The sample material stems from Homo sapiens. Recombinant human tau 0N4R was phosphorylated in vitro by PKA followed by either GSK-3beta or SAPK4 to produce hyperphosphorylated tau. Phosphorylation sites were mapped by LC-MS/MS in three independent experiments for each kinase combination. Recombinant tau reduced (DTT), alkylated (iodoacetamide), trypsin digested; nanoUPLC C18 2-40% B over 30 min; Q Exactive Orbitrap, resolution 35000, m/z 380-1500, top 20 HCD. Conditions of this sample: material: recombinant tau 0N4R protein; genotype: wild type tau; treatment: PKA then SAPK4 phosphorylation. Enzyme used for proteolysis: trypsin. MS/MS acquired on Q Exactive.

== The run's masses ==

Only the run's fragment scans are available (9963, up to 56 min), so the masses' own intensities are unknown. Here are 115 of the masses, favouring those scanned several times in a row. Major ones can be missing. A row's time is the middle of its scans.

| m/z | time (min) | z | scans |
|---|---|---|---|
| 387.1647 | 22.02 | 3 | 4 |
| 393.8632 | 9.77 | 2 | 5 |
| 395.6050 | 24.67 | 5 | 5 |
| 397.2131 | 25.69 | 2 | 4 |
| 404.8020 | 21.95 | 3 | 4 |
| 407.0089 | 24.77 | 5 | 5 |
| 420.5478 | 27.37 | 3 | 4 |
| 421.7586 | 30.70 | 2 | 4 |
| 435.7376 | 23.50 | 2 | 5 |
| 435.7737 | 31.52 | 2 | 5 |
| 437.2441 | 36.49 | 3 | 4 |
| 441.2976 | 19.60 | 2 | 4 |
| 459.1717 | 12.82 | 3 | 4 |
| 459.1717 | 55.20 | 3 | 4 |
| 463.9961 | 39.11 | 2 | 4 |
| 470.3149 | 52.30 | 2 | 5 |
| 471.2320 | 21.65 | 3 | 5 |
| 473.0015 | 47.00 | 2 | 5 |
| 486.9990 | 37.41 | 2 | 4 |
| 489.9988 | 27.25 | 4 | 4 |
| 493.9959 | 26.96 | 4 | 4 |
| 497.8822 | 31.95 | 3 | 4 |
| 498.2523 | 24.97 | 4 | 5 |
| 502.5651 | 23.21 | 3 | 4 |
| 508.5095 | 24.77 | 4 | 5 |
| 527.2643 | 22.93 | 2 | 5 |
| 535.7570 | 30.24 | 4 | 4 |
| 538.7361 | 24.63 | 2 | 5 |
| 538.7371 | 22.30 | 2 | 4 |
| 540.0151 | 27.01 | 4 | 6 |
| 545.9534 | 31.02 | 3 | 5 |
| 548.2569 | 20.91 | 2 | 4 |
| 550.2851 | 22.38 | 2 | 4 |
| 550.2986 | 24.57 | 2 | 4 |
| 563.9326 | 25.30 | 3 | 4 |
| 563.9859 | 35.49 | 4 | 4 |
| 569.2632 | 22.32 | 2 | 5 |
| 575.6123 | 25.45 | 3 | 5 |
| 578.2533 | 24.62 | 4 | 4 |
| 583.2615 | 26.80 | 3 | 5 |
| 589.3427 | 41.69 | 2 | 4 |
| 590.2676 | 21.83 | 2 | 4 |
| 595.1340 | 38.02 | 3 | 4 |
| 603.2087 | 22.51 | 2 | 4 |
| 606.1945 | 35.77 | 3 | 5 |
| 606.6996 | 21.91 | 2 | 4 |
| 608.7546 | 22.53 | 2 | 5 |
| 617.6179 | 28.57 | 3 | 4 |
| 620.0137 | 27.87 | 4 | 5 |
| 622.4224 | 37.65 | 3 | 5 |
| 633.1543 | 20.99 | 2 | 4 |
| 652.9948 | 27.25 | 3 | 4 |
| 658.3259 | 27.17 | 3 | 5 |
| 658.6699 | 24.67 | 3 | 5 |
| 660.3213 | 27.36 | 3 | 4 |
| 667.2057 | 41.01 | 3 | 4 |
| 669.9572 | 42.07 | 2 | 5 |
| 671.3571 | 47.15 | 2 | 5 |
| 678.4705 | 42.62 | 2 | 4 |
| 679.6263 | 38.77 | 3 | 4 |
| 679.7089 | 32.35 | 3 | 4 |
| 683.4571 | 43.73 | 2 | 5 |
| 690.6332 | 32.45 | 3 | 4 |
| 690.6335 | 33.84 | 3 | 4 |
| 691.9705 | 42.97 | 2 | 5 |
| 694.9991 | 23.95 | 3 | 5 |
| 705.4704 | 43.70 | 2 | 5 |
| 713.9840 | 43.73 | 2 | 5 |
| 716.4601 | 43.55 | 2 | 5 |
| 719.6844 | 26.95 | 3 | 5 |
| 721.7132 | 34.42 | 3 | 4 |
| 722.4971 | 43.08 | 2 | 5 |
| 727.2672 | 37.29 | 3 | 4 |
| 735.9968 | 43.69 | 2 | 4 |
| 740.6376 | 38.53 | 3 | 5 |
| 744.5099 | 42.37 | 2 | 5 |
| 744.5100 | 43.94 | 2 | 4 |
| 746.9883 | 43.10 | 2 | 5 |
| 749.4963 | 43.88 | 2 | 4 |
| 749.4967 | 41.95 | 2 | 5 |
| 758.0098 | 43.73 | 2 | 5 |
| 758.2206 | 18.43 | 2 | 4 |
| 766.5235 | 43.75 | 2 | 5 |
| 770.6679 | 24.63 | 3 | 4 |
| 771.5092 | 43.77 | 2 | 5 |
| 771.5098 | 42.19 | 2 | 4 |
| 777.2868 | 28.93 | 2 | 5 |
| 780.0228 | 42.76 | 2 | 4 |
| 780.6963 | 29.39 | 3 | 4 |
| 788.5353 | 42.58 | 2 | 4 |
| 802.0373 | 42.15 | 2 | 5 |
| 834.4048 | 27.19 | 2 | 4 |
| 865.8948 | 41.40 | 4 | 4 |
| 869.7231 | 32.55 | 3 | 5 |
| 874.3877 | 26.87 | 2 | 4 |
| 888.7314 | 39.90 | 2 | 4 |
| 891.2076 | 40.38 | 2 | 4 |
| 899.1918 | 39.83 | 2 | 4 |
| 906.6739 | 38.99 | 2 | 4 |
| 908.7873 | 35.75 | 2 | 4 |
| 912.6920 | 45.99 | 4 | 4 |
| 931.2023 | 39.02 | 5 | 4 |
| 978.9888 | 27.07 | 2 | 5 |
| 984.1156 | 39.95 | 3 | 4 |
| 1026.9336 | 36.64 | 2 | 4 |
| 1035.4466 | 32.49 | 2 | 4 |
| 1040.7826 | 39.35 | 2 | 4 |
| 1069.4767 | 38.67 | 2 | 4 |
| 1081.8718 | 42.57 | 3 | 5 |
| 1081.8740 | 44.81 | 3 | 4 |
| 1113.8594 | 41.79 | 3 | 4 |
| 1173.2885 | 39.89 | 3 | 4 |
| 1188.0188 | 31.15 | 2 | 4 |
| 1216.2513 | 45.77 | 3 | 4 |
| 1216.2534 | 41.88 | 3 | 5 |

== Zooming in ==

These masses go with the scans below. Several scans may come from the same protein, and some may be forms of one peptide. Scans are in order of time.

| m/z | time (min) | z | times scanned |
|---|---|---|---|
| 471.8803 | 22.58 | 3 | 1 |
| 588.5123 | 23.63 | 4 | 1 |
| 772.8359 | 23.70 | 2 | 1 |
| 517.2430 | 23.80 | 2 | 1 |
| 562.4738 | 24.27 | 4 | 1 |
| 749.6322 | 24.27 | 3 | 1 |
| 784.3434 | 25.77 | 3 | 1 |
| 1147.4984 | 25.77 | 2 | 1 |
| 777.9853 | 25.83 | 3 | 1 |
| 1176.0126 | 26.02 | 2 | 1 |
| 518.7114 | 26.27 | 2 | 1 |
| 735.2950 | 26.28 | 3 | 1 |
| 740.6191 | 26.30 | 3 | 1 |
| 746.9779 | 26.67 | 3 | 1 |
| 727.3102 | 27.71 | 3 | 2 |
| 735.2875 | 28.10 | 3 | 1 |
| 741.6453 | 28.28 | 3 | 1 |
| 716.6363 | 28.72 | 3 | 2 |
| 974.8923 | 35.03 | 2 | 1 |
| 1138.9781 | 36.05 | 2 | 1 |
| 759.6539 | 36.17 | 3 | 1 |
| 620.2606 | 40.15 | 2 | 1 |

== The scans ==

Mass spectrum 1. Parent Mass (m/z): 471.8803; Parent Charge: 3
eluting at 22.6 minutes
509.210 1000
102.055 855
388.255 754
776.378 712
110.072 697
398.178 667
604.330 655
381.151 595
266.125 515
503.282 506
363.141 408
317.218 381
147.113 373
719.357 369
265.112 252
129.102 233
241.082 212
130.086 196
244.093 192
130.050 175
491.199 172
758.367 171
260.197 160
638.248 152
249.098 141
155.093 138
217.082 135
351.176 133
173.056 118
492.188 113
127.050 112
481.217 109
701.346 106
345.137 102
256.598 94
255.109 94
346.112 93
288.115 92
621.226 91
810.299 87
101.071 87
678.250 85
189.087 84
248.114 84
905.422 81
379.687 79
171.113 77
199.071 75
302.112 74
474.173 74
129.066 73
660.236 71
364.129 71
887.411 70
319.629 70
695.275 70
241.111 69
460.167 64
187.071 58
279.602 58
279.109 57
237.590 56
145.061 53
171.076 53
Best candidate: HQDQEGDTDAGLK 0.99
From: Microtubule-associated protein tau (MAPT, P10636)
Matched peaks:
101.071 → immonium Q
102.055 → immonium E
110.072 → immonium H
129.066 → int AG
129.102 → y1-18
130.086 → y1-17
145.061 → int GD-28
147.113 → y1
171.113 → int GL
173.056 → int GD
187.071 → int EG
189.087 → int DT-28
199.071 → int DT-18
217.082 → int DT
244.093 → int QD
248.114 → b2-18
249.098 → b2-17
255.109 → b4(2+)
260.197 → y2
266.125 → b2
317.218 → y3
319.629 → b5(2+)
351.176 → y7-18(2+)
363.141 → b3-18
364.129 → b3-17
379.687 → y8-18(2+)
381.151 → b3
388.255 → y4
481.217 → a4
491.199 → b4-18
492.188 → b4-17
503.282 → y5
509.210 → b4
604.330 → y6
621.226 → b5-17
638.248 → b5
678.250 → b6-17
695.275 → b6
701.346 → y7-18
719.357 → y7
758.367 → y8-18
776.378 → y8
810.299 → b7
887.411 → y9-18
905.422 → y9

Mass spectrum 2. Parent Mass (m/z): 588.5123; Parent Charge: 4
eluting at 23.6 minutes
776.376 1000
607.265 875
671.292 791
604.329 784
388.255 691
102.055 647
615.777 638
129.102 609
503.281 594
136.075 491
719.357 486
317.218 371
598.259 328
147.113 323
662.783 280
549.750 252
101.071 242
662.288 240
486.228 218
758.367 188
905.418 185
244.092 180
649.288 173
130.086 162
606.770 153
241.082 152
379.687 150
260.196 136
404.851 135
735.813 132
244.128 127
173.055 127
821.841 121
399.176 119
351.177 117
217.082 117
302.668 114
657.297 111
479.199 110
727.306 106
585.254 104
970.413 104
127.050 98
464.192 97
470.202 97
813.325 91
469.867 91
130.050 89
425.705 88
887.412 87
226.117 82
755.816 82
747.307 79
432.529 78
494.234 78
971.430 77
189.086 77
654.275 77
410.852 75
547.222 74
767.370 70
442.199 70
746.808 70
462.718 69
Best candidate: none found

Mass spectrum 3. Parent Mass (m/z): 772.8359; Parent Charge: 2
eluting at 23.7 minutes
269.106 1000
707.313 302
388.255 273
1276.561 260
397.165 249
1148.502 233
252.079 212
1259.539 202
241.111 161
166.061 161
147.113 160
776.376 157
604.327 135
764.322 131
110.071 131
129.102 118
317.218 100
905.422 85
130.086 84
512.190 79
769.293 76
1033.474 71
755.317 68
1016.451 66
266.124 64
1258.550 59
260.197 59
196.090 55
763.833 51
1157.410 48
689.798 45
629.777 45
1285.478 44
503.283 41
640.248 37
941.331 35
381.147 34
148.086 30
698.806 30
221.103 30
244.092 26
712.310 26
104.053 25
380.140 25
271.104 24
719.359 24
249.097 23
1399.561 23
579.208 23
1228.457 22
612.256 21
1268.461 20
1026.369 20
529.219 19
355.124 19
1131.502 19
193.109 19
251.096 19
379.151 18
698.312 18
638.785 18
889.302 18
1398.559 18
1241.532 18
Against scan 1, this peptide measures about 131.04 Da heavier. The peaks in common include scan 1's y2, y3, y4, y5, y6, y7, y8 and y9. Moved by the same mass: scan 1's b2 to 397.165 (b3 here), b3 to 512.190 (b4 here), b4 to 640.248 (b5 here), b5 to 769.293 (b6 here), b7 to 941.331 (b8 here).
Best candidate: MHQDQEGDTDAGLK 0.99
From: Microtubule-associated protein tau (MAPT, P10636)
Matched peaks:
104.053 → immonium M
110.071 → immonium H
129.102 → y1-18
130.086 → y1-17
147.113 → y1
241.111 → a2
244.092 → int QD
251.096 → b2-18
260.197 → y2
266.124 → int HQ
269.106 → b2
317.218 → y3
379.151 → b3-18
380.140 → b3-17
388.255 → y4
397.165 → b3
503.283 → y5
512.190 → b4
579.208 → b10(2+)
604.327 → y6
612.256 → a5
629.777 → y12-18(2+)
638.785 → y12(2+)
640.248 → b5
698.312 → y13-18(2+)
698.806 → y13-17(2+)
707.313 → y13(2+)
719.359 → y7
763.833 → precursor-18(2+)
764.322 → precursor-17(2+)
769.293 → b6
776.376 → y8
905.422 → y9
941.331 → b8
1016.451 → y10-17
1033.474 → y10
1148.502 → y11
1157.410 → b10
1228.457 → b11
1258.550 → y12-18
1259.539 → y12-17
1268.461 → b12-17
1276.561 → y12
1285.478 → b12
1398.559 → b13
1399.561 → b13+i

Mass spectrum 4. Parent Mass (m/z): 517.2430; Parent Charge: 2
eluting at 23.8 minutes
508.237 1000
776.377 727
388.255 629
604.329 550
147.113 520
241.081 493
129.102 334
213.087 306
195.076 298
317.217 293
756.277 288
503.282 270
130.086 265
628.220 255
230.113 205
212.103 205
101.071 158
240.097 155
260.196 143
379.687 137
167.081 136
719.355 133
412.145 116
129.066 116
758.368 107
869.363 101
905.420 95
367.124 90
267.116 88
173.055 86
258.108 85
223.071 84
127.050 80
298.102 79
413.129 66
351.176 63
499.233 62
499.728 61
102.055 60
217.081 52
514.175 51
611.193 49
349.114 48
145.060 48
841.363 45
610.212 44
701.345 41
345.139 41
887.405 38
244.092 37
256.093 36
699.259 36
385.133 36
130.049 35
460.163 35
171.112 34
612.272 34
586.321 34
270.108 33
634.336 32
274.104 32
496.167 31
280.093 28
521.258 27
Against scan 1, the neutral mass is about 380.15 Da lighter. The peaks in common include scan 1's y2, y3, y4, y5, y6, y7, y8 and y9. Moved by the same mass: that scan's b5 to 258.108 (b2 here).
Best candidate: QEGDTDAGLK 0.99
From: Microtubule-associated protein tau (MAPT, P10636)
Matched peaks:
101.071 → a1
102.055 → immonium E
129.066 → int AG
129.102 → y1-18
130.086 → y1-17
145.060 → int GD-28
147.113 → y1
171.112 → int GL
173.055 → int GD
217.081 → int DT
230.113 → a2
240.097 → b2-18
241.081 → b2-17
244.092 → int DAG
256.093 → int GDT-18
258.108 → b2
260.196 → y2
274.104 → int GDT
298.102 → b3-17
317.217 → y3
345.139 → int TDAG
351.176 → y7-18(2+)
379.687 → y8-18(2+)
388.255 → y4
412.145 → b4-18
413.129 → b4-17
503.282 → y5
508.237 → precursor-18(2+)
514.175 → b5-17
586.321 → y6-18
604.329 → y6
628.220 → b6-18
699.259 → b7-18
701.345 → y7-18
719.355 → y7
756.277 → b8-18
758.368 → y8-18
776.377 → y8
869.363 → b9-18
887.405 → y9-18
905.420 → y9

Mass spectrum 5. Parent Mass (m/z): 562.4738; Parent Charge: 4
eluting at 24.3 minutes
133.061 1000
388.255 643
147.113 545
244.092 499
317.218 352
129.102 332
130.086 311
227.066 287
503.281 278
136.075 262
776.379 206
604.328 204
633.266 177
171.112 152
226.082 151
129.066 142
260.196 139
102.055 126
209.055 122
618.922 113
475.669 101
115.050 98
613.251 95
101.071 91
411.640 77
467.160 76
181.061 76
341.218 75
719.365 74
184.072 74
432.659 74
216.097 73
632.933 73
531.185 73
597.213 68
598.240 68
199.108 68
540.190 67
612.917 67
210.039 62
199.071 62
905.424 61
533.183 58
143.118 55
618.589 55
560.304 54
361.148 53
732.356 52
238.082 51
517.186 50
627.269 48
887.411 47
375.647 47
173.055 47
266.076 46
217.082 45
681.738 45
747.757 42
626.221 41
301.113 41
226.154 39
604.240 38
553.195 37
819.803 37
Best candidate: DQGGYT[+79.9663]MHQDQEGDTDAGLK picked at isotope +1 0.90 or DQGGY[+79.9663]TMHQDQEGDTDAGLK picked at isotope +1 0.05
From: Microtubule-associated protein tau (MAPT, P10636)
Matched peaks for the first candidate:
101.071 → immonium Q
102.055 → immonium E
115.050 → int GG
129.066 → int AG
129.102 → y1-18
130.086 → y1-17
136.075 → immonium Y
143.118 → int GL-28
147.113 → y1
171.112 → int GL
173.055 → int GD
199.071 → int DT-18
216.097 → a2
217.082 → int DT
226.082 → b2-18
227.066 → b2-17
244.092 → b2
260.196 → y2
301.113 → b3
317.218 → y3
388.255 → y4
503.281 → y5
604.240 → b6-98
604.328 → y6
776.379 → y8
887.411 → y9-18
905.424 → y9

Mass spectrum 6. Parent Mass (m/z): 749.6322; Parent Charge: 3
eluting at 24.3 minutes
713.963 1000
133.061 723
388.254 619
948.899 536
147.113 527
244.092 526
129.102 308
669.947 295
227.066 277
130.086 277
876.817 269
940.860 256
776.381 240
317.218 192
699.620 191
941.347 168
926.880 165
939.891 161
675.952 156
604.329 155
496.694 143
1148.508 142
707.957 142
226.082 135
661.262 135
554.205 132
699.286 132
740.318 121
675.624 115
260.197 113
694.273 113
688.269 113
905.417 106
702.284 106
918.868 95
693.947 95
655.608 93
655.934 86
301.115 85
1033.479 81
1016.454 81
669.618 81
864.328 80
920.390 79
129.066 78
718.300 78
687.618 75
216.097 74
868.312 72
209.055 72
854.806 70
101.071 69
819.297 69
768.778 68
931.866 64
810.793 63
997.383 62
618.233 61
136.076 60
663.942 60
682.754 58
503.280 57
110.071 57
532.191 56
Best candidate: DQGGYT[+79.9663]MHQDQEGDTDAGLK picked at isotope +1 0.75 or DQGGY[+79.9663]TMHQDQEGDTDAGLK picked at isotope +1 0.20
From: Microtubule-associated protein tau (MAPT, P10636)
Matched peaks for the first candidate:
101.071 → immonium Q
110.071 → immonium H
129.102 → y1-18
130.086 → y1-17
136.076 → immonium Y
147.113 → y1
216.097 → a2
226.082 → b2-18
227.066 → b2-17
244.092 → b2
260.197 → y2
301.115 → b3
317.218 → y3
388.254 → y4
503.280 → y5
604.329 → y6
776.381 → y8
905.417 → y9
1016.454 → y10-17
1033.479 → y10
1148.508 → y11

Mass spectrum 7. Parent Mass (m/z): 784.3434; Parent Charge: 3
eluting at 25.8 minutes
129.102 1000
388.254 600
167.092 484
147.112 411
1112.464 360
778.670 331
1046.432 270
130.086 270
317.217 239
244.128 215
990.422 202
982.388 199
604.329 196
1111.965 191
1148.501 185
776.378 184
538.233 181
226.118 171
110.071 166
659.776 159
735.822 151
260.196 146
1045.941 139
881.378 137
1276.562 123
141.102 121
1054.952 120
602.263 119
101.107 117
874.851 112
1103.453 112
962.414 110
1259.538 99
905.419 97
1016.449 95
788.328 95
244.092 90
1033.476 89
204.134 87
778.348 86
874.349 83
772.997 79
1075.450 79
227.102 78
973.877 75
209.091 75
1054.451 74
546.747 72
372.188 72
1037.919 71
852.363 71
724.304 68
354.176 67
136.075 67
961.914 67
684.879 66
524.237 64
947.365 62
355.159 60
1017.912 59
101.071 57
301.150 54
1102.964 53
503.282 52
Compared with scan 3, this peptide measures about 806.35 Da heavier. The peaks in common include that scan's y4, y5, y6, y8, y9, y10, y11 and y12. Moved by the same mass, divided by the ion's charge: scan 3's b10(2+) to 982.388 (b17(2+) here).
Best candidate: KDQGGYTMH[+57.0215]QDQEGDTDAGLK 0.90
From: Microtubule-associated protein tau (MAPT, P10636)
Matched peaks:
101.071 → immonium Q
101.107 → a1
110.071 → immonium H
129.102 → y1-18
130.086 → y1-17
136.075 → immonium Y
147.112 → y1
226.118 → b2-18
227.102 → b2-17
244.092 → int DQ
244.128 → b2
260.196 → y2
317.217 → y3
354.176 → b3-18
355.159 → b3-17
372.188 → b3
388.254 → y4
503.282 → y5
538.233 → b9(2+)
602.263 → b10(2+)
604.329 → y6
659.776 → b11(2+)
735.822 → y13(2+)
776.378 → y8
778.670 → precursor-17(3+)
788.328 → b13(2+)
874.349 → b15(2+)
874.851 → b15(2+)+i
881.378 → b8
905.419 → y9
961.914 → y17(2+)
962.414 → y17(2+)+i
973.877 → b17-17(2+)
982.388 → b17(2+)
990.422 → y18(2+)
1016.449 → y10-17
1017.912 → b18(2+)
1033.476 → y10
1045.941 → y19-17(2+)
1054.451 → y19(2+)
1054.952 → y19(2+)+i
1102.964 → b20(2+)
1103.453 → y20-17(2+)
1111.965 → y20(2+)
1112.464 → y20(2+)+i
1148.501 → y11
1259.538 → y12-17
1276.562 → y12

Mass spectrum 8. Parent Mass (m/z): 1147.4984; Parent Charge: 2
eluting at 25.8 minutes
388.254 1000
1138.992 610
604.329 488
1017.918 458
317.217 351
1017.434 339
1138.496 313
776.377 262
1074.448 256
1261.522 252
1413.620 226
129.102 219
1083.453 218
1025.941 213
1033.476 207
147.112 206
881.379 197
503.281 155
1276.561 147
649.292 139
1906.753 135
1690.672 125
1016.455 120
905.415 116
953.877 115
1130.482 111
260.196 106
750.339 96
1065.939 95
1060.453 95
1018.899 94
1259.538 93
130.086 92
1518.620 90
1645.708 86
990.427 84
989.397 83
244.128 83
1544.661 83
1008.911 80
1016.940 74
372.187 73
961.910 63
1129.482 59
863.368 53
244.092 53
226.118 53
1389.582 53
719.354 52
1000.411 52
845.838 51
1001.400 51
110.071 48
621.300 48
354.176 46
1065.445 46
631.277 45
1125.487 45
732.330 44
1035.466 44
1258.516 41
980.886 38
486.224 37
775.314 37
Compared with scan 7, this peptide measures about 57.03 Da lighter. Shared peaks include that scan's y3, y4, y5, y6, y8, y9, y10 and y12. Shifted by that mass, divided by the ion's charge: that scan's b15(2+) to 845.838, b17(2+) to 953.877, b18(2+) to 989.397, b20(2+) to 1074.448, y18(2+) to 961.910.
Best candidate: KDQGGYTMHQDQEGDTDAGLK 0.99
From: Microtubule-associated protein tau (MAPT, P10636)
Matched peaks:
110.071 → immonium H
129.102 → y1-18
130.086 → y1-17
147.112 → y1
226.118 → b2-18
244.092 → int DQ
244.128 → b2
260.196 → y2
317.217 → y3
354.176 → b3-18
372.187 → b3
388.254 → y4
486.224 → b5
503.281 → y5
604.329 → y6
621.300 → a6
649.292 → b6
719.354 → y7
732.330 → b7-18
750.339 → b7
776.377 → y8
845.838 → b15(2+)
863.368 → b8-18
881.379 → b8
905.415 → y9
953.877 → b17(2+)
961.910 → y18(2+)
980.886 → b18-17(2+)
989.397 → b18(2+)
1016.455 → y10-17
1016.940 → y19-18(2+)
1017.434 → y19-17(2+)
1025.941 → y19(2+)
1033.476 → y10
1065.445 → b20-18(2+)
1065.939 → b20-17(2+)
1074.448 → b20(2+)
1083.453 → y20(2+)
1138.496 → precursor-18(2+)
1138.992 → precursor-17(2+)
1259.538 → y12-17
1261.522 → b11
1276.561 → y12
1389.582 → b12
1413.620 → y13
1518.620 → b13
1544.661 → y14
1645.708 → y15
1690.672 → b15
1906.753 → b17

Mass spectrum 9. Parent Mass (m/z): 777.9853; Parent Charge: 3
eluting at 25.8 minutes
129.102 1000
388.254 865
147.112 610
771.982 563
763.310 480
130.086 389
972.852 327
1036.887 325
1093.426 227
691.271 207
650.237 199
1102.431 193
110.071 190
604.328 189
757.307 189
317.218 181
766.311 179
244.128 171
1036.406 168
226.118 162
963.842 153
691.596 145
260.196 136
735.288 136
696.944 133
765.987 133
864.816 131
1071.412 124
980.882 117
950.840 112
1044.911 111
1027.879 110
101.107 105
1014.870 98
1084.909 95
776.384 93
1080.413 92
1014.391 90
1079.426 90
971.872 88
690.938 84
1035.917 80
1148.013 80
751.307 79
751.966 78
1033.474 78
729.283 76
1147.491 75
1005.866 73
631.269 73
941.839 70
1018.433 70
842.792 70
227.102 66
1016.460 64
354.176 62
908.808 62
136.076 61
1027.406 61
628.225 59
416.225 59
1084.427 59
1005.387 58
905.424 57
Compared with scan 7, the neutral mass is about 19.07 Da lighter. The peaks in common include that scan's y1, y2, y3, y4, y6, y8, y9 and y10. Shifted by that mass, divided by the ion's charge: that scan's b11(2+) to 650.237, b15(2+) to 864.816, b17(2+) to 972.852, b20(2+) to 1093.426, y18(2+) to 980.882.
Best candidate: KDQGGYTMHQDQEGDTDAGLK and a calcium ion in place of two protons (+37.947 Da), position not fixed by the fragments 0.90
From: Microtubule-associated protein tau (MAPT, P10636)
Matched peaks:
101.107 → a1
110.071 → immonium H
129.102 → y1-18
130.086 → y1-17
136.076 → immonium Y
147.112 → y1
226.118 → b2-18
227.102 → b2-17
244.128 → b2
260.196 → y2
317.218 → y3
354.176 → b3-18
388.254 → y4
604.328 → y6
650.237 → b11(2+)
696.944 → y19(3+)
735.288 → y20(3+)
771.982 → precursor-18(3+)
776.384 → y8
864.816 → b15(2+)
905.424 → y9
963.842 → b17-18(2+)
971.872 → y18-18(2+)
972.852 → b17(2+)
980.882 → y18(2+)
1016.460 → y10-17
1018.433 → b9
1027.879 → b19-18(2+)
1033.474 → y10
1035.917 → y19-18(2+)
1036.406 → y19-17(2+)
1036.887 → b19(2+)
1044.911 → y19(2+)
1084.427 → b20-18(2+)
1084.909 → b20-17(2+)
1093.426 → b20(2+)
1102.431 → y20(2+)

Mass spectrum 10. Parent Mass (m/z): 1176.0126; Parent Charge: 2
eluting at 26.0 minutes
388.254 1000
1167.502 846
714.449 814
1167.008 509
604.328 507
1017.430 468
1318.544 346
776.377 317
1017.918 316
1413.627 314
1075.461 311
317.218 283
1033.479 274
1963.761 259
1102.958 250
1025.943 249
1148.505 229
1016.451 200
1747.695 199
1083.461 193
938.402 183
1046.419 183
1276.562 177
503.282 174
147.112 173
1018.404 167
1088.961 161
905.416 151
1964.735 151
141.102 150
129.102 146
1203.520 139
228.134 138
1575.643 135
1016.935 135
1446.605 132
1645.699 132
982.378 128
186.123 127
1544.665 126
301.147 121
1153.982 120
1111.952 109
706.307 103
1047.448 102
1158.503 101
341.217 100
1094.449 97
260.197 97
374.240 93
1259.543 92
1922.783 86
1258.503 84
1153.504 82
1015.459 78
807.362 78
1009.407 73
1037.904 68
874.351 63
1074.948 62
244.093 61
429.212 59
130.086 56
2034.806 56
Same neutral mass as scan 7, in a different charge state and at about the same time. A modification may sit on another residue here, which would move the fragments between the two sites. The peaks in common include that scan's y4, y5, y6, y8, y9, y10, y11 and y12.
Best candidate: K[+57.0215]DQGGYTMHQDQEGDTDAGLK 0.50 or [+57.0215]-KDQGGYTMHQDQEGDTDAGLK 0.30 or KD[+57.0215]QGGYTMHQDQEGDTDAGLK 0.10
From: Microtubule-associated protein tau (MAPT, P10636)
Matched peaks for the first candidate:
129.102 → y1-18
130.086 → y1-17
147.112 → y1
244.093 → int DQ
260.197 → y2
301.147 → b2
317.218 → y3
388.254 → y4
429.212 → b3
503.282 → y5
604.328 → y6
706.307 → b6
776.377 → y8
807.362 → b7
874.351 → b15(2+)
905.416 → y9
938.402 → b8
982.378 → b17(2+)
1015.459 → y10-18
1016.451 → y10-17
1016.935 → y19-18(2+)
1017.430 → y19-17(2+)
1017.918 → b18(2+)
1025.943 → y19(2+)
1033.479 → y10
1037.904 → b19-17(2+)
1046.419 → b19(2+)
1074.948 → y20-17(2+)
1075.461 → b9
1083.461 → y20(2+)
1094.449 → b20-17(2+)
1102.958 → b20(2+)
1148.505 → y11
1167.008 → precursor-18(2+)
1167.502 → precursor-17(2+)
1203.520 → b10
1259.543 → y12-17
1276.562 → y12
1318.544 → b11
1413.627 → y13
1446.605 → b12
1544.665 → y14
1575.643 → b13
1645.699 → y15
1747.695 → b15
1963.761 → b17
2034.806 → b18

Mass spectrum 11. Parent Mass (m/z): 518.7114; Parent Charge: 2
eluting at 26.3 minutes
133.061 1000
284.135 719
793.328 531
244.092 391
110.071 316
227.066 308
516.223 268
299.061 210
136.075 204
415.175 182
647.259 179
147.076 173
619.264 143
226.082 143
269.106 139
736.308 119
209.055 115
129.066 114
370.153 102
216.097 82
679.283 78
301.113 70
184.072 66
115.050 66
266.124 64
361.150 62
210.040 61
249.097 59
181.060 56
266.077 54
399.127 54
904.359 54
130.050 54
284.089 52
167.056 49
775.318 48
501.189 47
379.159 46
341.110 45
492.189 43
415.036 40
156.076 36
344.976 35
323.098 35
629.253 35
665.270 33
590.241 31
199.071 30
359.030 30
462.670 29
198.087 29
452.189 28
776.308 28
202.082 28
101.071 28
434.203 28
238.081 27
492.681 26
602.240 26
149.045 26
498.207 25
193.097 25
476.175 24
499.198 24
Best candidate: DQGGYTMHQ 0.99
From: Microtubule-associated protein tau (MAPT, P10636)
Matched peaks:
101.071 → immonium Q
110.071 → immonium H
115.050 → int GG
129.066 → y1-18
130.050 → y1-17
136.075 → immonium Y
147.076 → y1
216.097 → a2
226.082 → b2-18
227.066 → b2-17
244.092 → b2
266.124 → y2-18
269.106 → int MH
284.089 → b3-17
284.135 → y2
301.113 → b3
341.110 → b4-17
370.153 → int TMH
379.159 → int GGYT
415.175 → y3
452.189 → y8-18(2+)
498.207 → y4-18
499.198 → y4-17
516.223 → y4
679.283 → y5
736.308 → y6
775.318 → y7-18
776.308 → y7-17
793.328 → y7
904.359 → y8-17

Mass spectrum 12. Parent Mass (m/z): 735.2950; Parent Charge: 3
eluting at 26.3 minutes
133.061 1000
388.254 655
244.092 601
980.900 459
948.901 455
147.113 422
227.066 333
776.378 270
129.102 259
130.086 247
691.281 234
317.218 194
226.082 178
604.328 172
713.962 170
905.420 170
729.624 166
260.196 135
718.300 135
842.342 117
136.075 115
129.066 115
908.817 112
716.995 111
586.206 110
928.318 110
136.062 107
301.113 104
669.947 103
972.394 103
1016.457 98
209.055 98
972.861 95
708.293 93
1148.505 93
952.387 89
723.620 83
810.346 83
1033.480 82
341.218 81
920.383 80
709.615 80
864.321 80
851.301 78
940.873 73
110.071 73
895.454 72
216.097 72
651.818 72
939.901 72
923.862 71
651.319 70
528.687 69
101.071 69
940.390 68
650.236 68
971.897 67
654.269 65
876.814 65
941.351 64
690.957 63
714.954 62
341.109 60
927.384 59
Best candidate: no confident match

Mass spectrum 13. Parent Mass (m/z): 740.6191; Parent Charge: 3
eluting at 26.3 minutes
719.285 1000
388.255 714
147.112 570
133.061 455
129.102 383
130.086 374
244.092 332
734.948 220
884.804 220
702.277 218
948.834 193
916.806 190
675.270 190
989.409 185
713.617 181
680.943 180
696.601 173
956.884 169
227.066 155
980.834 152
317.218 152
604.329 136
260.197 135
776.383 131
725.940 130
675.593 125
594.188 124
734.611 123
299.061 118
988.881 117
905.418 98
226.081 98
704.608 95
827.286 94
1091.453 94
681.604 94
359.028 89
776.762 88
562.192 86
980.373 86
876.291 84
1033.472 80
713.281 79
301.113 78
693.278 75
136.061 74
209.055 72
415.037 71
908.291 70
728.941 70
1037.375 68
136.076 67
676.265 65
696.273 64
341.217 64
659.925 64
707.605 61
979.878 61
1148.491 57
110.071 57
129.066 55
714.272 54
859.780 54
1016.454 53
Best candidate: unknown

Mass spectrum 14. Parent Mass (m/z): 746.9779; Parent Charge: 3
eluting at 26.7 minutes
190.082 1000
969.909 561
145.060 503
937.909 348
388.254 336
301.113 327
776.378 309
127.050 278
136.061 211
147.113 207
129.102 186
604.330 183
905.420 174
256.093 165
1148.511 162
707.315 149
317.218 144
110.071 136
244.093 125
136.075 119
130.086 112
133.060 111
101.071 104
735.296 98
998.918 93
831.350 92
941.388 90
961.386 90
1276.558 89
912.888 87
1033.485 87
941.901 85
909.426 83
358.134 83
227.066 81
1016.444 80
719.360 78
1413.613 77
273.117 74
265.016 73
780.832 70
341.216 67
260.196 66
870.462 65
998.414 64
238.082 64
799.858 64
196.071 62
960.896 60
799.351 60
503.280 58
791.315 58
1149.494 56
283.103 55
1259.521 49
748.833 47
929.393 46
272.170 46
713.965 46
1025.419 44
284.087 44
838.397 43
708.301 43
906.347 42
Best candidate: not identified

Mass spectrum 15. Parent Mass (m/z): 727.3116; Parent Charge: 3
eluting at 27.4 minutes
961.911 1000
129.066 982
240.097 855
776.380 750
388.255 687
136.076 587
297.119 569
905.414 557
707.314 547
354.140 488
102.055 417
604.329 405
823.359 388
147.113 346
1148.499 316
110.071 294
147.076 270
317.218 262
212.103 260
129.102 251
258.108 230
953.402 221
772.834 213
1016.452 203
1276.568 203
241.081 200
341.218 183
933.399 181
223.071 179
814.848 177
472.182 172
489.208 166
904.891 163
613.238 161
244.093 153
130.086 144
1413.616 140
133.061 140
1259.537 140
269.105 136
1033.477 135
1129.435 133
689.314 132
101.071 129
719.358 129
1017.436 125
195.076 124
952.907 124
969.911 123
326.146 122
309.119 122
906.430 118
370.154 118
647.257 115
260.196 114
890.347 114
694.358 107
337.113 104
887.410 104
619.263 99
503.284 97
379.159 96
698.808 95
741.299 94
Best candidate: unknown

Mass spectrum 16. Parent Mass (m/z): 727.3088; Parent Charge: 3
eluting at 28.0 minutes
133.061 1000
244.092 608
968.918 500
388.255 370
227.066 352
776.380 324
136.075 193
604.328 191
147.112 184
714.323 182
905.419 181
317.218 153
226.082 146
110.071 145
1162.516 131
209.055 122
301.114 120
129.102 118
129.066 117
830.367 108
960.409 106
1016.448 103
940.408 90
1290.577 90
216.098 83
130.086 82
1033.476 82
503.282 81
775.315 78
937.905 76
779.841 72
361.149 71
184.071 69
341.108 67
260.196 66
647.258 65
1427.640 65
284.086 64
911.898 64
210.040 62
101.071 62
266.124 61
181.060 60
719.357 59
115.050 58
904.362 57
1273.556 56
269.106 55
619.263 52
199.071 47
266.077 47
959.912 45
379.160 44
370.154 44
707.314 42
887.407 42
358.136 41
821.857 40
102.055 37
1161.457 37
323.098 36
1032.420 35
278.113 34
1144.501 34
Best candidate: not identified

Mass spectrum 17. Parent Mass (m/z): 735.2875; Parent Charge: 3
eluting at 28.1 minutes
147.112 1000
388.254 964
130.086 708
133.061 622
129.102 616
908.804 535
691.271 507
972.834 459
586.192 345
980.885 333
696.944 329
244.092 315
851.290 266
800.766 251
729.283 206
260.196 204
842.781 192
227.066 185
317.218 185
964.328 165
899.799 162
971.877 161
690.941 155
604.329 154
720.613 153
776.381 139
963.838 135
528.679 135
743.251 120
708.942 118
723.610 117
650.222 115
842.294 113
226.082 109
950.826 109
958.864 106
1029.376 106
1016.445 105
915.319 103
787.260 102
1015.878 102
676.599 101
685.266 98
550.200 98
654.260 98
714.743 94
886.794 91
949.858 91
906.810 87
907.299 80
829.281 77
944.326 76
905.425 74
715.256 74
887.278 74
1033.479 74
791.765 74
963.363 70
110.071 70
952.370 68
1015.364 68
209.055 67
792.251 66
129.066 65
Relative to scan 9, this peptide measures about 128.09 Da lighter. The peaks in common include scan 9's y3, y4, y6, y8, y9, y10, y18(2+) and y19(3+). Shifted by that mass, divided by the ion's charge: that scan's b11(2+) to 586.192 (b10(2+) here), b15(2+) to 800.766 (b14(2+) here), b17(2+) to 908.804 (b16(2+) here), b19(2+) to 972.834 (b18(2+) here), b20(2+) to 1029.376 (b19(2+) here).
Best candidate: DQGGYTMHQDQEGDTDAGLK, carrying a calcium ion in place of two protons (+37.947 Da) at an undetermined site 0.90
From: Microtubule-associated protein tau (MAPT, P10636)
Matched peaks:
110.071 → immonium H
129.066 → int AG
129.102 → y1-18
130.086 → y1-17
147.112 → y1
226.082 → b2-18
227.066 → b2-17
244.092 → b2
260.196 → y2
317.218 → y3
388.254 → y4
586.192 → b10(2+)
604.329 → y6
650.222 → b11(2+)
654.260 → y18(3+)
696.944 → y19(3+)
714.743 → b12(2+)
729.283 → precursor-18(3+)
743.251 → b13(2+)
776.381 → y8
791.765 → b14-18(2+)
792.251 → b14-17(2+)
800.766 → b14(2+)
842.781 → b15-17(2+)
851.290 → b15(2+)
899.799 → b16-18(2+)
905.425 → y9
908.804 → b16(2+)
944.326 → b17(2+)
952.370 → y17(2+)
964.328 → b18-17(2+)
971.877 → y18-18(2+)
972.834 → b18(2+)
980.885 → y18(2+)
1016.445 → y10-17
1029.376 → b19(2+)
1033.479 → y10

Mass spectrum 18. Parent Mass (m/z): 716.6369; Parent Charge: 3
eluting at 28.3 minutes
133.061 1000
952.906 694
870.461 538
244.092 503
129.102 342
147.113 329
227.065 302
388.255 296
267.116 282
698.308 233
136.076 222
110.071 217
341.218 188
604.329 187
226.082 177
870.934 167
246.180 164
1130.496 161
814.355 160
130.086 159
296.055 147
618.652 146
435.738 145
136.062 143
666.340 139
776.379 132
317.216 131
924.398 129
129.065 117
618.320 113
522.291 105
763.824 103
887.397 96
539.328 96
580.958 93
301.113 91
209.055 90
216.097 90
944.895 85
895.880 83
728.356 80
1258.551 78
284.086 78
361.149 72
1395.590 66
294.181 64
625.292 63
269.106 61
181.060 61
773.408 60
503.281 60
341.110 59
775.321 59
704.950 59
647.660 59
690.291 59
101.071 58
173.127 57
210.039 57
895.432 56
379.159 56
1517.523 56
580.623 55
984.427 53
Relative to scan 17, this peptide measures about 55.95 Da lighter. The peaks in common include scan 17's b2, y1, y3, y4, y6 and y8. Moved by the same mass, divided by the ion's charge: scan 17's y17(2+) to 924.398, y18(2+) to 952.906.
Best candidate: DQGGYTMHQDQE[-18.0106]GDTDAGLK 0.60 or DQGGYTMHQD[-18.0106]QEGDTDAGLK 0.25
From: Microtubule-associated protein tau (MAPT, P10636)
Matched peaks for the first candidate:
101.071 → immonium Q
110.071 → immonium H
129.065 → int AG
129.102 → y1-18
130.086 → y1-17
136.076 → immonium Y
147.113 → y1
216.097 → a2
226.082 → b2-18
227.065 → b2-17
244.092 → b2
269.106 → int MH
284.086 → b3-17
301.113 → b3
317.216 → y3
341.110 → b4-17
379.159 → int GGYT
388.255 → y4
503.281 → y5
604.329 → y6
698.308 → y13(2+)
763.824 → y14(2+)
776.379 → y8
814.355 → y15(2+)
887.397 → y9
895.880 → y16(2+)
924.398 → y17(2+)
952.906 → y18(2+)
1130.496 → y11
1258.551 → y12

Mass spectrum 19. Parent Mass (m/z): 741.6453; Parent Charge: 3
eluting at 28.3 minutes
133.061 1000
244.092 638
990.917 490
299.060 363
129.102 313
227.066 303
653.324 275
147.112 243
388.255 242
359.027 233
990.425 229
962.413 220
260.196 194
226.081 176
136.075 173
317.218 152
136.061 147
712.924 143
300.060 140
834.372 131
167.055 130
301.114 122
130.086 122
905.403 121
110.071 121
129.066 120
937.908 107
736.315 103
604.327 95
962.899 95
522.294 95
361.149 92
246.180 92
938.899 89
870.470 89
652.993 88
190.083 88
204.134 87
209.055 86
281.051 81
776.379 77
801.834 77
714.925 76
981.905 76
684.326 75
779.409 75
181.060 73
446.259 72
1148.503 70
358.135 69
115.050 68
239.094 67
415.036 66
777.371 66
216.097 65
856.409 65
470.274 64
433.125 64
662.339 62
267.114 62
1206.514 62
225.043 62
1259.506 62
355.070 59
Best candidate: DQGGYTMH[+57.0215]QDQEGDTDAGLK 0.35 or DQGGYTM[+57.0215]HQDQEGDTDAGLK 0.35
From: Microtubule-associated protein tau (MAPT, P10636), if the peptide is right
Matched peaks for the first candidate:
110.071 → immonium H
129.102 → y1-18
130.086 → y1-17
136.075 → immonium Y
147.112 → y1
216.097 → a2
226.081 → b2-18
227.066 → b2-17
244.092 → b2
260.196 → y2
301.114 → b3
317.218 → y3
358.135 → b4
388.255 → y4
604.327 → y6
776.379 → y8
981.905 → y18-17(2+)
990.425 → y18(2+)
1148.503 → y11

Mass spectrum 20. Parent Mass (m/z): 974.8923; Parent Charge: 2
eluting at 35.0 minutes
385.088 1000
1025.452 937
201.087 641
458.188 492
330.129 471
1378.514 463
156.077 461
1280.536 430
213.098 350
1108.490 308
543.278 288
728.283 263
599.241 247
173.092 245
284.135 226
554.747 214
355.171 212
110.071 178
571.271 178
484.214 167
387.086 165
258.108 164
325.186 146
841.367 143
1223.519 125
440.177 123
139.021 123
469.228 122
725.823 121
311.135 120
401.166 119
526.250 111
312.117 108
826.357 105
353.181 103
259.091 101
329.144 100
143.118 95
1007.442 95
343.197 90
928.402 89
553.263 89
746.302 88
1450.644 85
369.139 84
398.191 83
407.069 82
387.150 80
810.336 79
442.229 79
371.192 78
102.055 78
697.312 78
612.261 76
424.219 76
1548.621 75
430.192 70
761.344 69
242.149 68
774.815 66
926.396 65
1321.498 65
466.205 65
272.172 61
Best candidate: AEEAGIGDT[+79.9663]PSLEDEAAGH 0.99
From: Microtubule-associated protein tau (MAPT, P10636)
Matched peaks:
102.055 → immonium E
110.071 → immonium H
156.077 → y1
173.092 → a2
201.087 → b2
213.098 → y2
242.149 → int AGI
258.108 → int EAG
259.091 → int EE
284.135 → y3
312.117 → b3-18
329.144 → int EAAG
330.129 → b3
355.171 → y4
371.192 → int EAGI
387.150 → int EEAG
401.166 → b4
430.192 → a5
440.177 → b5-18
458.188 → b5
466.205 → y5-18
484.214 → y5
543.278 → a6
553.263 → b6-18
554.747 → y11-98(2+)
571.271 → b6
599.241 → y6
612.261 → y12-98(2+)
697.312 → y14-98(2+)
725.823 → y15-98(2+)
728.283 → y7
746.302 → y14(2+)
761.344 → y16-98(2+)
774.815 → y15(2+)
810.336 → y16(2+)
826.357 → b9-98
841.367 → y8
928.402 → y9
1007.442 → y10-18
1025.452 → y10
1108.490 → y11-98
1223.519 → y12-98
1280.536 → y13-98
1321.498 → y12
1378.514 → y13
1450.644 → y15-98
1548.621 → y15

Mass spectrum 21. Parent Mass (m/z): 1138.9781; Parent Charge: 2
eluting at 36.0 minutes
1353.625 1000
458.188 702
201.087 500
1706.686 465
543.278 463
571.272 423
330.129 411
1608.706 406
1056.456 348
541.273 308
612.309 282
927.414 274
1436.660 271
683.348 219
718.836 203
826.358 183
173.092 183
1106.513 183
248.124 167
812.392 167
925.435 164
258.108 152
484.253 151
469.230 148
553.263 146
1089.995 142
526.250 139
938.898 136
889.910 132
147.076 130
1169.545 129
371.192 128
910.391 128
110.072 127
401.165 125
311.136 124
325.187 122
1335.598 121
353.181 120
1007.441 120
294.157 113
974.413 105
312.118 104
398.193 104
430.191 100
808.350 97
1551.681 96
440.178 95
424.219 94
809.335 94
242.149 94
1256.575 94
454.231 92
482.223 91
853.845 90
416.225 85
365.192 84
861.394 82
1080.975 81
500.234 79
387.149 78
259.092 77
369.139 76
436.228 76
Against scan 20, this peptide measures about 328.17 Da heavier. The peaks in common include that scan's b2, b3, b4, b5 and b6. Moved by the same mass: that scan's y1 to 484.253 (y4 here), y2 to 541.273 (y5 here), y3 to 612.309 (y6 here), y4 to 683.348 (y7 here), y5 to 812.392 (y8 here).
Best candidate: AEEAGIGDT[+79.9663]PSLEDEAAGHVTQ 0.99
From: Microtubule-associated protein tau (MAPT, P10636)
Matched peaks:
110.072 → immonium H
147.076 → y1
173.092 → a2
201.087 → b2
242.149 → int AGI
248.124 → y2
258.108 → int EAG
259.092 → int EE
294.157 → int GHV
312.118 → b3-18
330.129 → b3
365.192 → int AGHV
371.192 → int EAGI
387.149 → int EEAG
401.165 → b4
430.191 → a5
440.178 → b5-18
458.188 → b5
484.253 → y4
541.273 → y5
543.278 → a6
553.263 → b6-18
571.272 → b6
612.309 → y6
683.348 → y7
718.836 → y14-98(2+)
812.392 → y8
826.358 → b9-98
853.845 → y16(2+)
861.394 → y17-98(2+)
889.910 → y18-98(2+)
910.391 → y17(2+)
925.435 → y19-98(2+)
927.414 → y9
938.898 → y18(2+)
974.413 → y19(2+)
1056.456 → y10
1089.995 → precursor-98(2+)
1169.545 → y11
1256.575 → y12
1353.625 → y13
1436.660 → y14-98
1551.681 → y15-98
1608.706 → y16-98
1706.686 → y16

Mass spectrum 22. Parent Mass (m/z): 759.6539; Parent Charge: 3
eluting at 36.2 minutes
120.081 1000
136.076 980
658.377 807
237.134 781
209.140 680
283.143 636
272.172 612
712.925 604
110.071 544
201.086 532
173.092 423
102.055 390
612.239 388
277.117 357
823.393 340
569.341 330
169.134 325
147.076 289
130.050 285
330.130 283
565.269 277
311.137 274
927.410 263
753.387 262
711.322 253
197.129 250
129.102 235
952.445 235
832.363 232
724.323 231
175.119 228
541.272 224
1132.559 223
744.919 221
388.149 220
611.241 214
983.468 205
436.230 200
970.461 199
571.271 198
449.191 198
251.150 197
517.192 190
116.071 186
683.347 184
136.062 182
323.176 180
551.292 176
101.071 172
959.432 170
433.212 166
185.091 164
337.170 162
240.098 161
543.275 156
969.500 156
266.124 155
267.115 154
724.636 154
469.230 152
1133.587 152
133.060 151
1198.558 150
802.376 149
The same neutral mass as scan 21, in a different charge state and at about the same time. Recurring here: scan 21's b2, b3, b6, y1, y5, y7 and y9.
Best candidate: AEEAGIGDT[+79.9663]PSLEDEAAGHVTQ 0.50 or AEEAGIGDTPS[+79.9663]LEDEAAGHVTQ 0.25
From: Microtubule-associated protein tau (MAPT, P10636), if the peptide is right
Matched peaks for the first candidate:
101.071 → immonium Q
102.055 → immonium E
110.071 → immonium H
130.050 → y1-17
147.076 → y1
173.092 → a2
201.086 → b2
330.130 → b3
541.272 → y5
543.275 → a6
571.271 → b6
683.347 → y7
927.410 → y9

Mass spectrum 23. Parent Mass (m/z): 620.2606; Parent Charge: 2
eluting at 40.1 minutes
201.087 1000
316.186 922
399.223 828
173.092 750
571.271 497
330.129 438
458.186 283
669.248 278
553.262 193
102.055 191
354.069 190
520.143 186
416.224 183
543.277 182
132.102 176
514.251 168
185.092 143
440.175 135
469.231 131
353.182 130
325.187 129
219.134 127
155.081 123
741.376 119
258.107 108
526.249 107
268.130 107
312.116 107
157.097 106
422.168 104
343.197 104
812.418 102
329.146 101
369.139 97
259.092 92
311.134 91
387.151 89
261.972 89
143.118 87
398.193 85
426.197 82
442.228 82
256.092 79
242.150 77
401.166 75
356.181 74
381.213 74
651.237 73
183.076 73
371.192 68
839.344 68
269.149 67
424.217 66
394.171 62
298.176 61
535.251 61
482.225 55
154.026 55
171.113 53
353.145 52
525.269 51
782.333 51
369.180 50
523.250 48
Compared with scan 20, the neutral mass is about 709.26 Da lighter. The peaks in common include scan 20's b2, b3, b4, b5 and b6. Moved by the same mass: scan 20's y8 to 132.102 (y1 here), y9 to 219.134 (y2 here), y10 to 316.186 (y3 here), y13 to 669.248 (y6 here).
Best candidate: AEEAGIGDT[+79.9663]PSL 0.99
From: Microtubule-associated protein tau (MAPT, P10636)
Matched peaks:
102.055 → immonium E
132.102 → y1
143.118 → int GI-28
157.097 → int PS-28
171.113 → int GI
173.092 → a2
183.076 → b2-18
185.092 → int PS
201.087 → b2
219.134 → y2
242.150 → int AGI
258.107 → int EAG
259.092 → int EE
298.176 → y3-18
312.116 → b3-18
316.186 → y3
330.129 → b3
354.069 → int GDT[+79.9663]
371.192 → int EAGI
387.151 → int EEAG
399.223 → y4-98
401.166 → b4
440.175 → b5-18
458.186 → b5
514.251 → y5-98
543.277 → a6
553.262 → b6-18
571.271 → b6
651.237 → y6-18
669.248 → y6
741.376 → y8-98
782.333 → y7
812.418 → y9-98

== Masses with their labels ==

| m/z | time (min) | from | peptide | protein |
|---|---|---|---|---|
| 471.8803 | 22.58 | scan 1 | HQDQEGDTDAGLK | MAPT |
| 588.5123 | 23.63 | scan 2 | unknown | - |
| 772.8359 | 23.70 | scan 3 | MHQDQEGDTDAGLK | MAPT |
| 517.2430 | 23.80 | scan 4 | QEGDTDAGLK | MAPT |
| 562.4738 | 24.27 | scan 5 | DQGGYT[+79.9663]MHQDQEGDTDAGLK picked at isotope +1 (site uncertain) | MAPT |
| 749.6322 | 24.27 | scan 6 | DQGGYT[+79.9663]MHQDQEGDTDAGLK picked at isotope +1 (site uncertain) | MAPT |
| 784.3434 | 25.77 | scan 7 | KDQGGYTMH[+57.0215]QDQEGDTDAGLK | MAPT |
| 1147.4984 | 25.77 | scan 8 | KDQGGYTMHQDQEGDTDAGLK | MAPT |
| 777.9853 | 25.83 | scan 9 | KDQGGYTMHQDQEGDTDAGLK + a calcium ion in place of two protons (+37.947 Da) (site open) | MAPT |
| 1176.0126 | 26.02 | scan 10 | K[+57.0215]DQGGYTMHQDQEGDTDAGLK (site uncertain) | MAPT |
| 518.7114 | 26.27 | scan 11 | DQGGYTMHQ | MAPT |
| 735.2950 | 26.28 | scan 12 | unknown | - |
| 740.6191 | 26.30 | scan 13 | unknown | - |
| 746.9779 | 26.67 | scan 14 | unknown | - |
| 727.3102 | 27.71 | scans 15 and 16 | unknown | - |
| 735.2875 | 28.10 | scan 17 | DQGGYTMHQDQEGDTDAGLK with a calcium ion in place of two protons (+37.947 Da); the site is not settled | MAPT |
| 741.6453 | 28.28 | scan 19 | DQGGYTMH[+57.0215]QDQEGDTDAGLK (only a guess) | MAPT, if the peptide is right |
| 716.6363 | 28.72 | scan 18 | DQGGYTMHQDQE[-18.0106]GDTDAGLK (site uncertain) | MAPT |
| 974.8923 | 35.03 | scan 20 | AEEAGIGDT[+79.9663]PSLEDEAAGH | MAPT |
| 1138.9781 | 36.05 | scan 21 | AEEAGIGDT[+79.9663]PSLEDEAAGHVTQ | MAPT |
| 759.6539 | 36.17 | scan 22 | AEEAGIGDT[+79.9663]PSLEDEAAGHVTQ (uncertain) | MAPT, if the peptide is right |
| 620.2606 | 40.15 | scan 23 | AEEAGIGDT[+79.9663]PSL | MAPT |

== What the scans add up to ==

- Scans 1, 3, 4, 5, 6, 7, 8, 9, 10, 11, 17, 18, 20, 21 and 23: 9 peptides of Microtubule-associated protein tau (MAPT, P10636). These scans cover residues 24-44 and 103-124 of its 758 residues. Scans 19 and 22 may belong here too.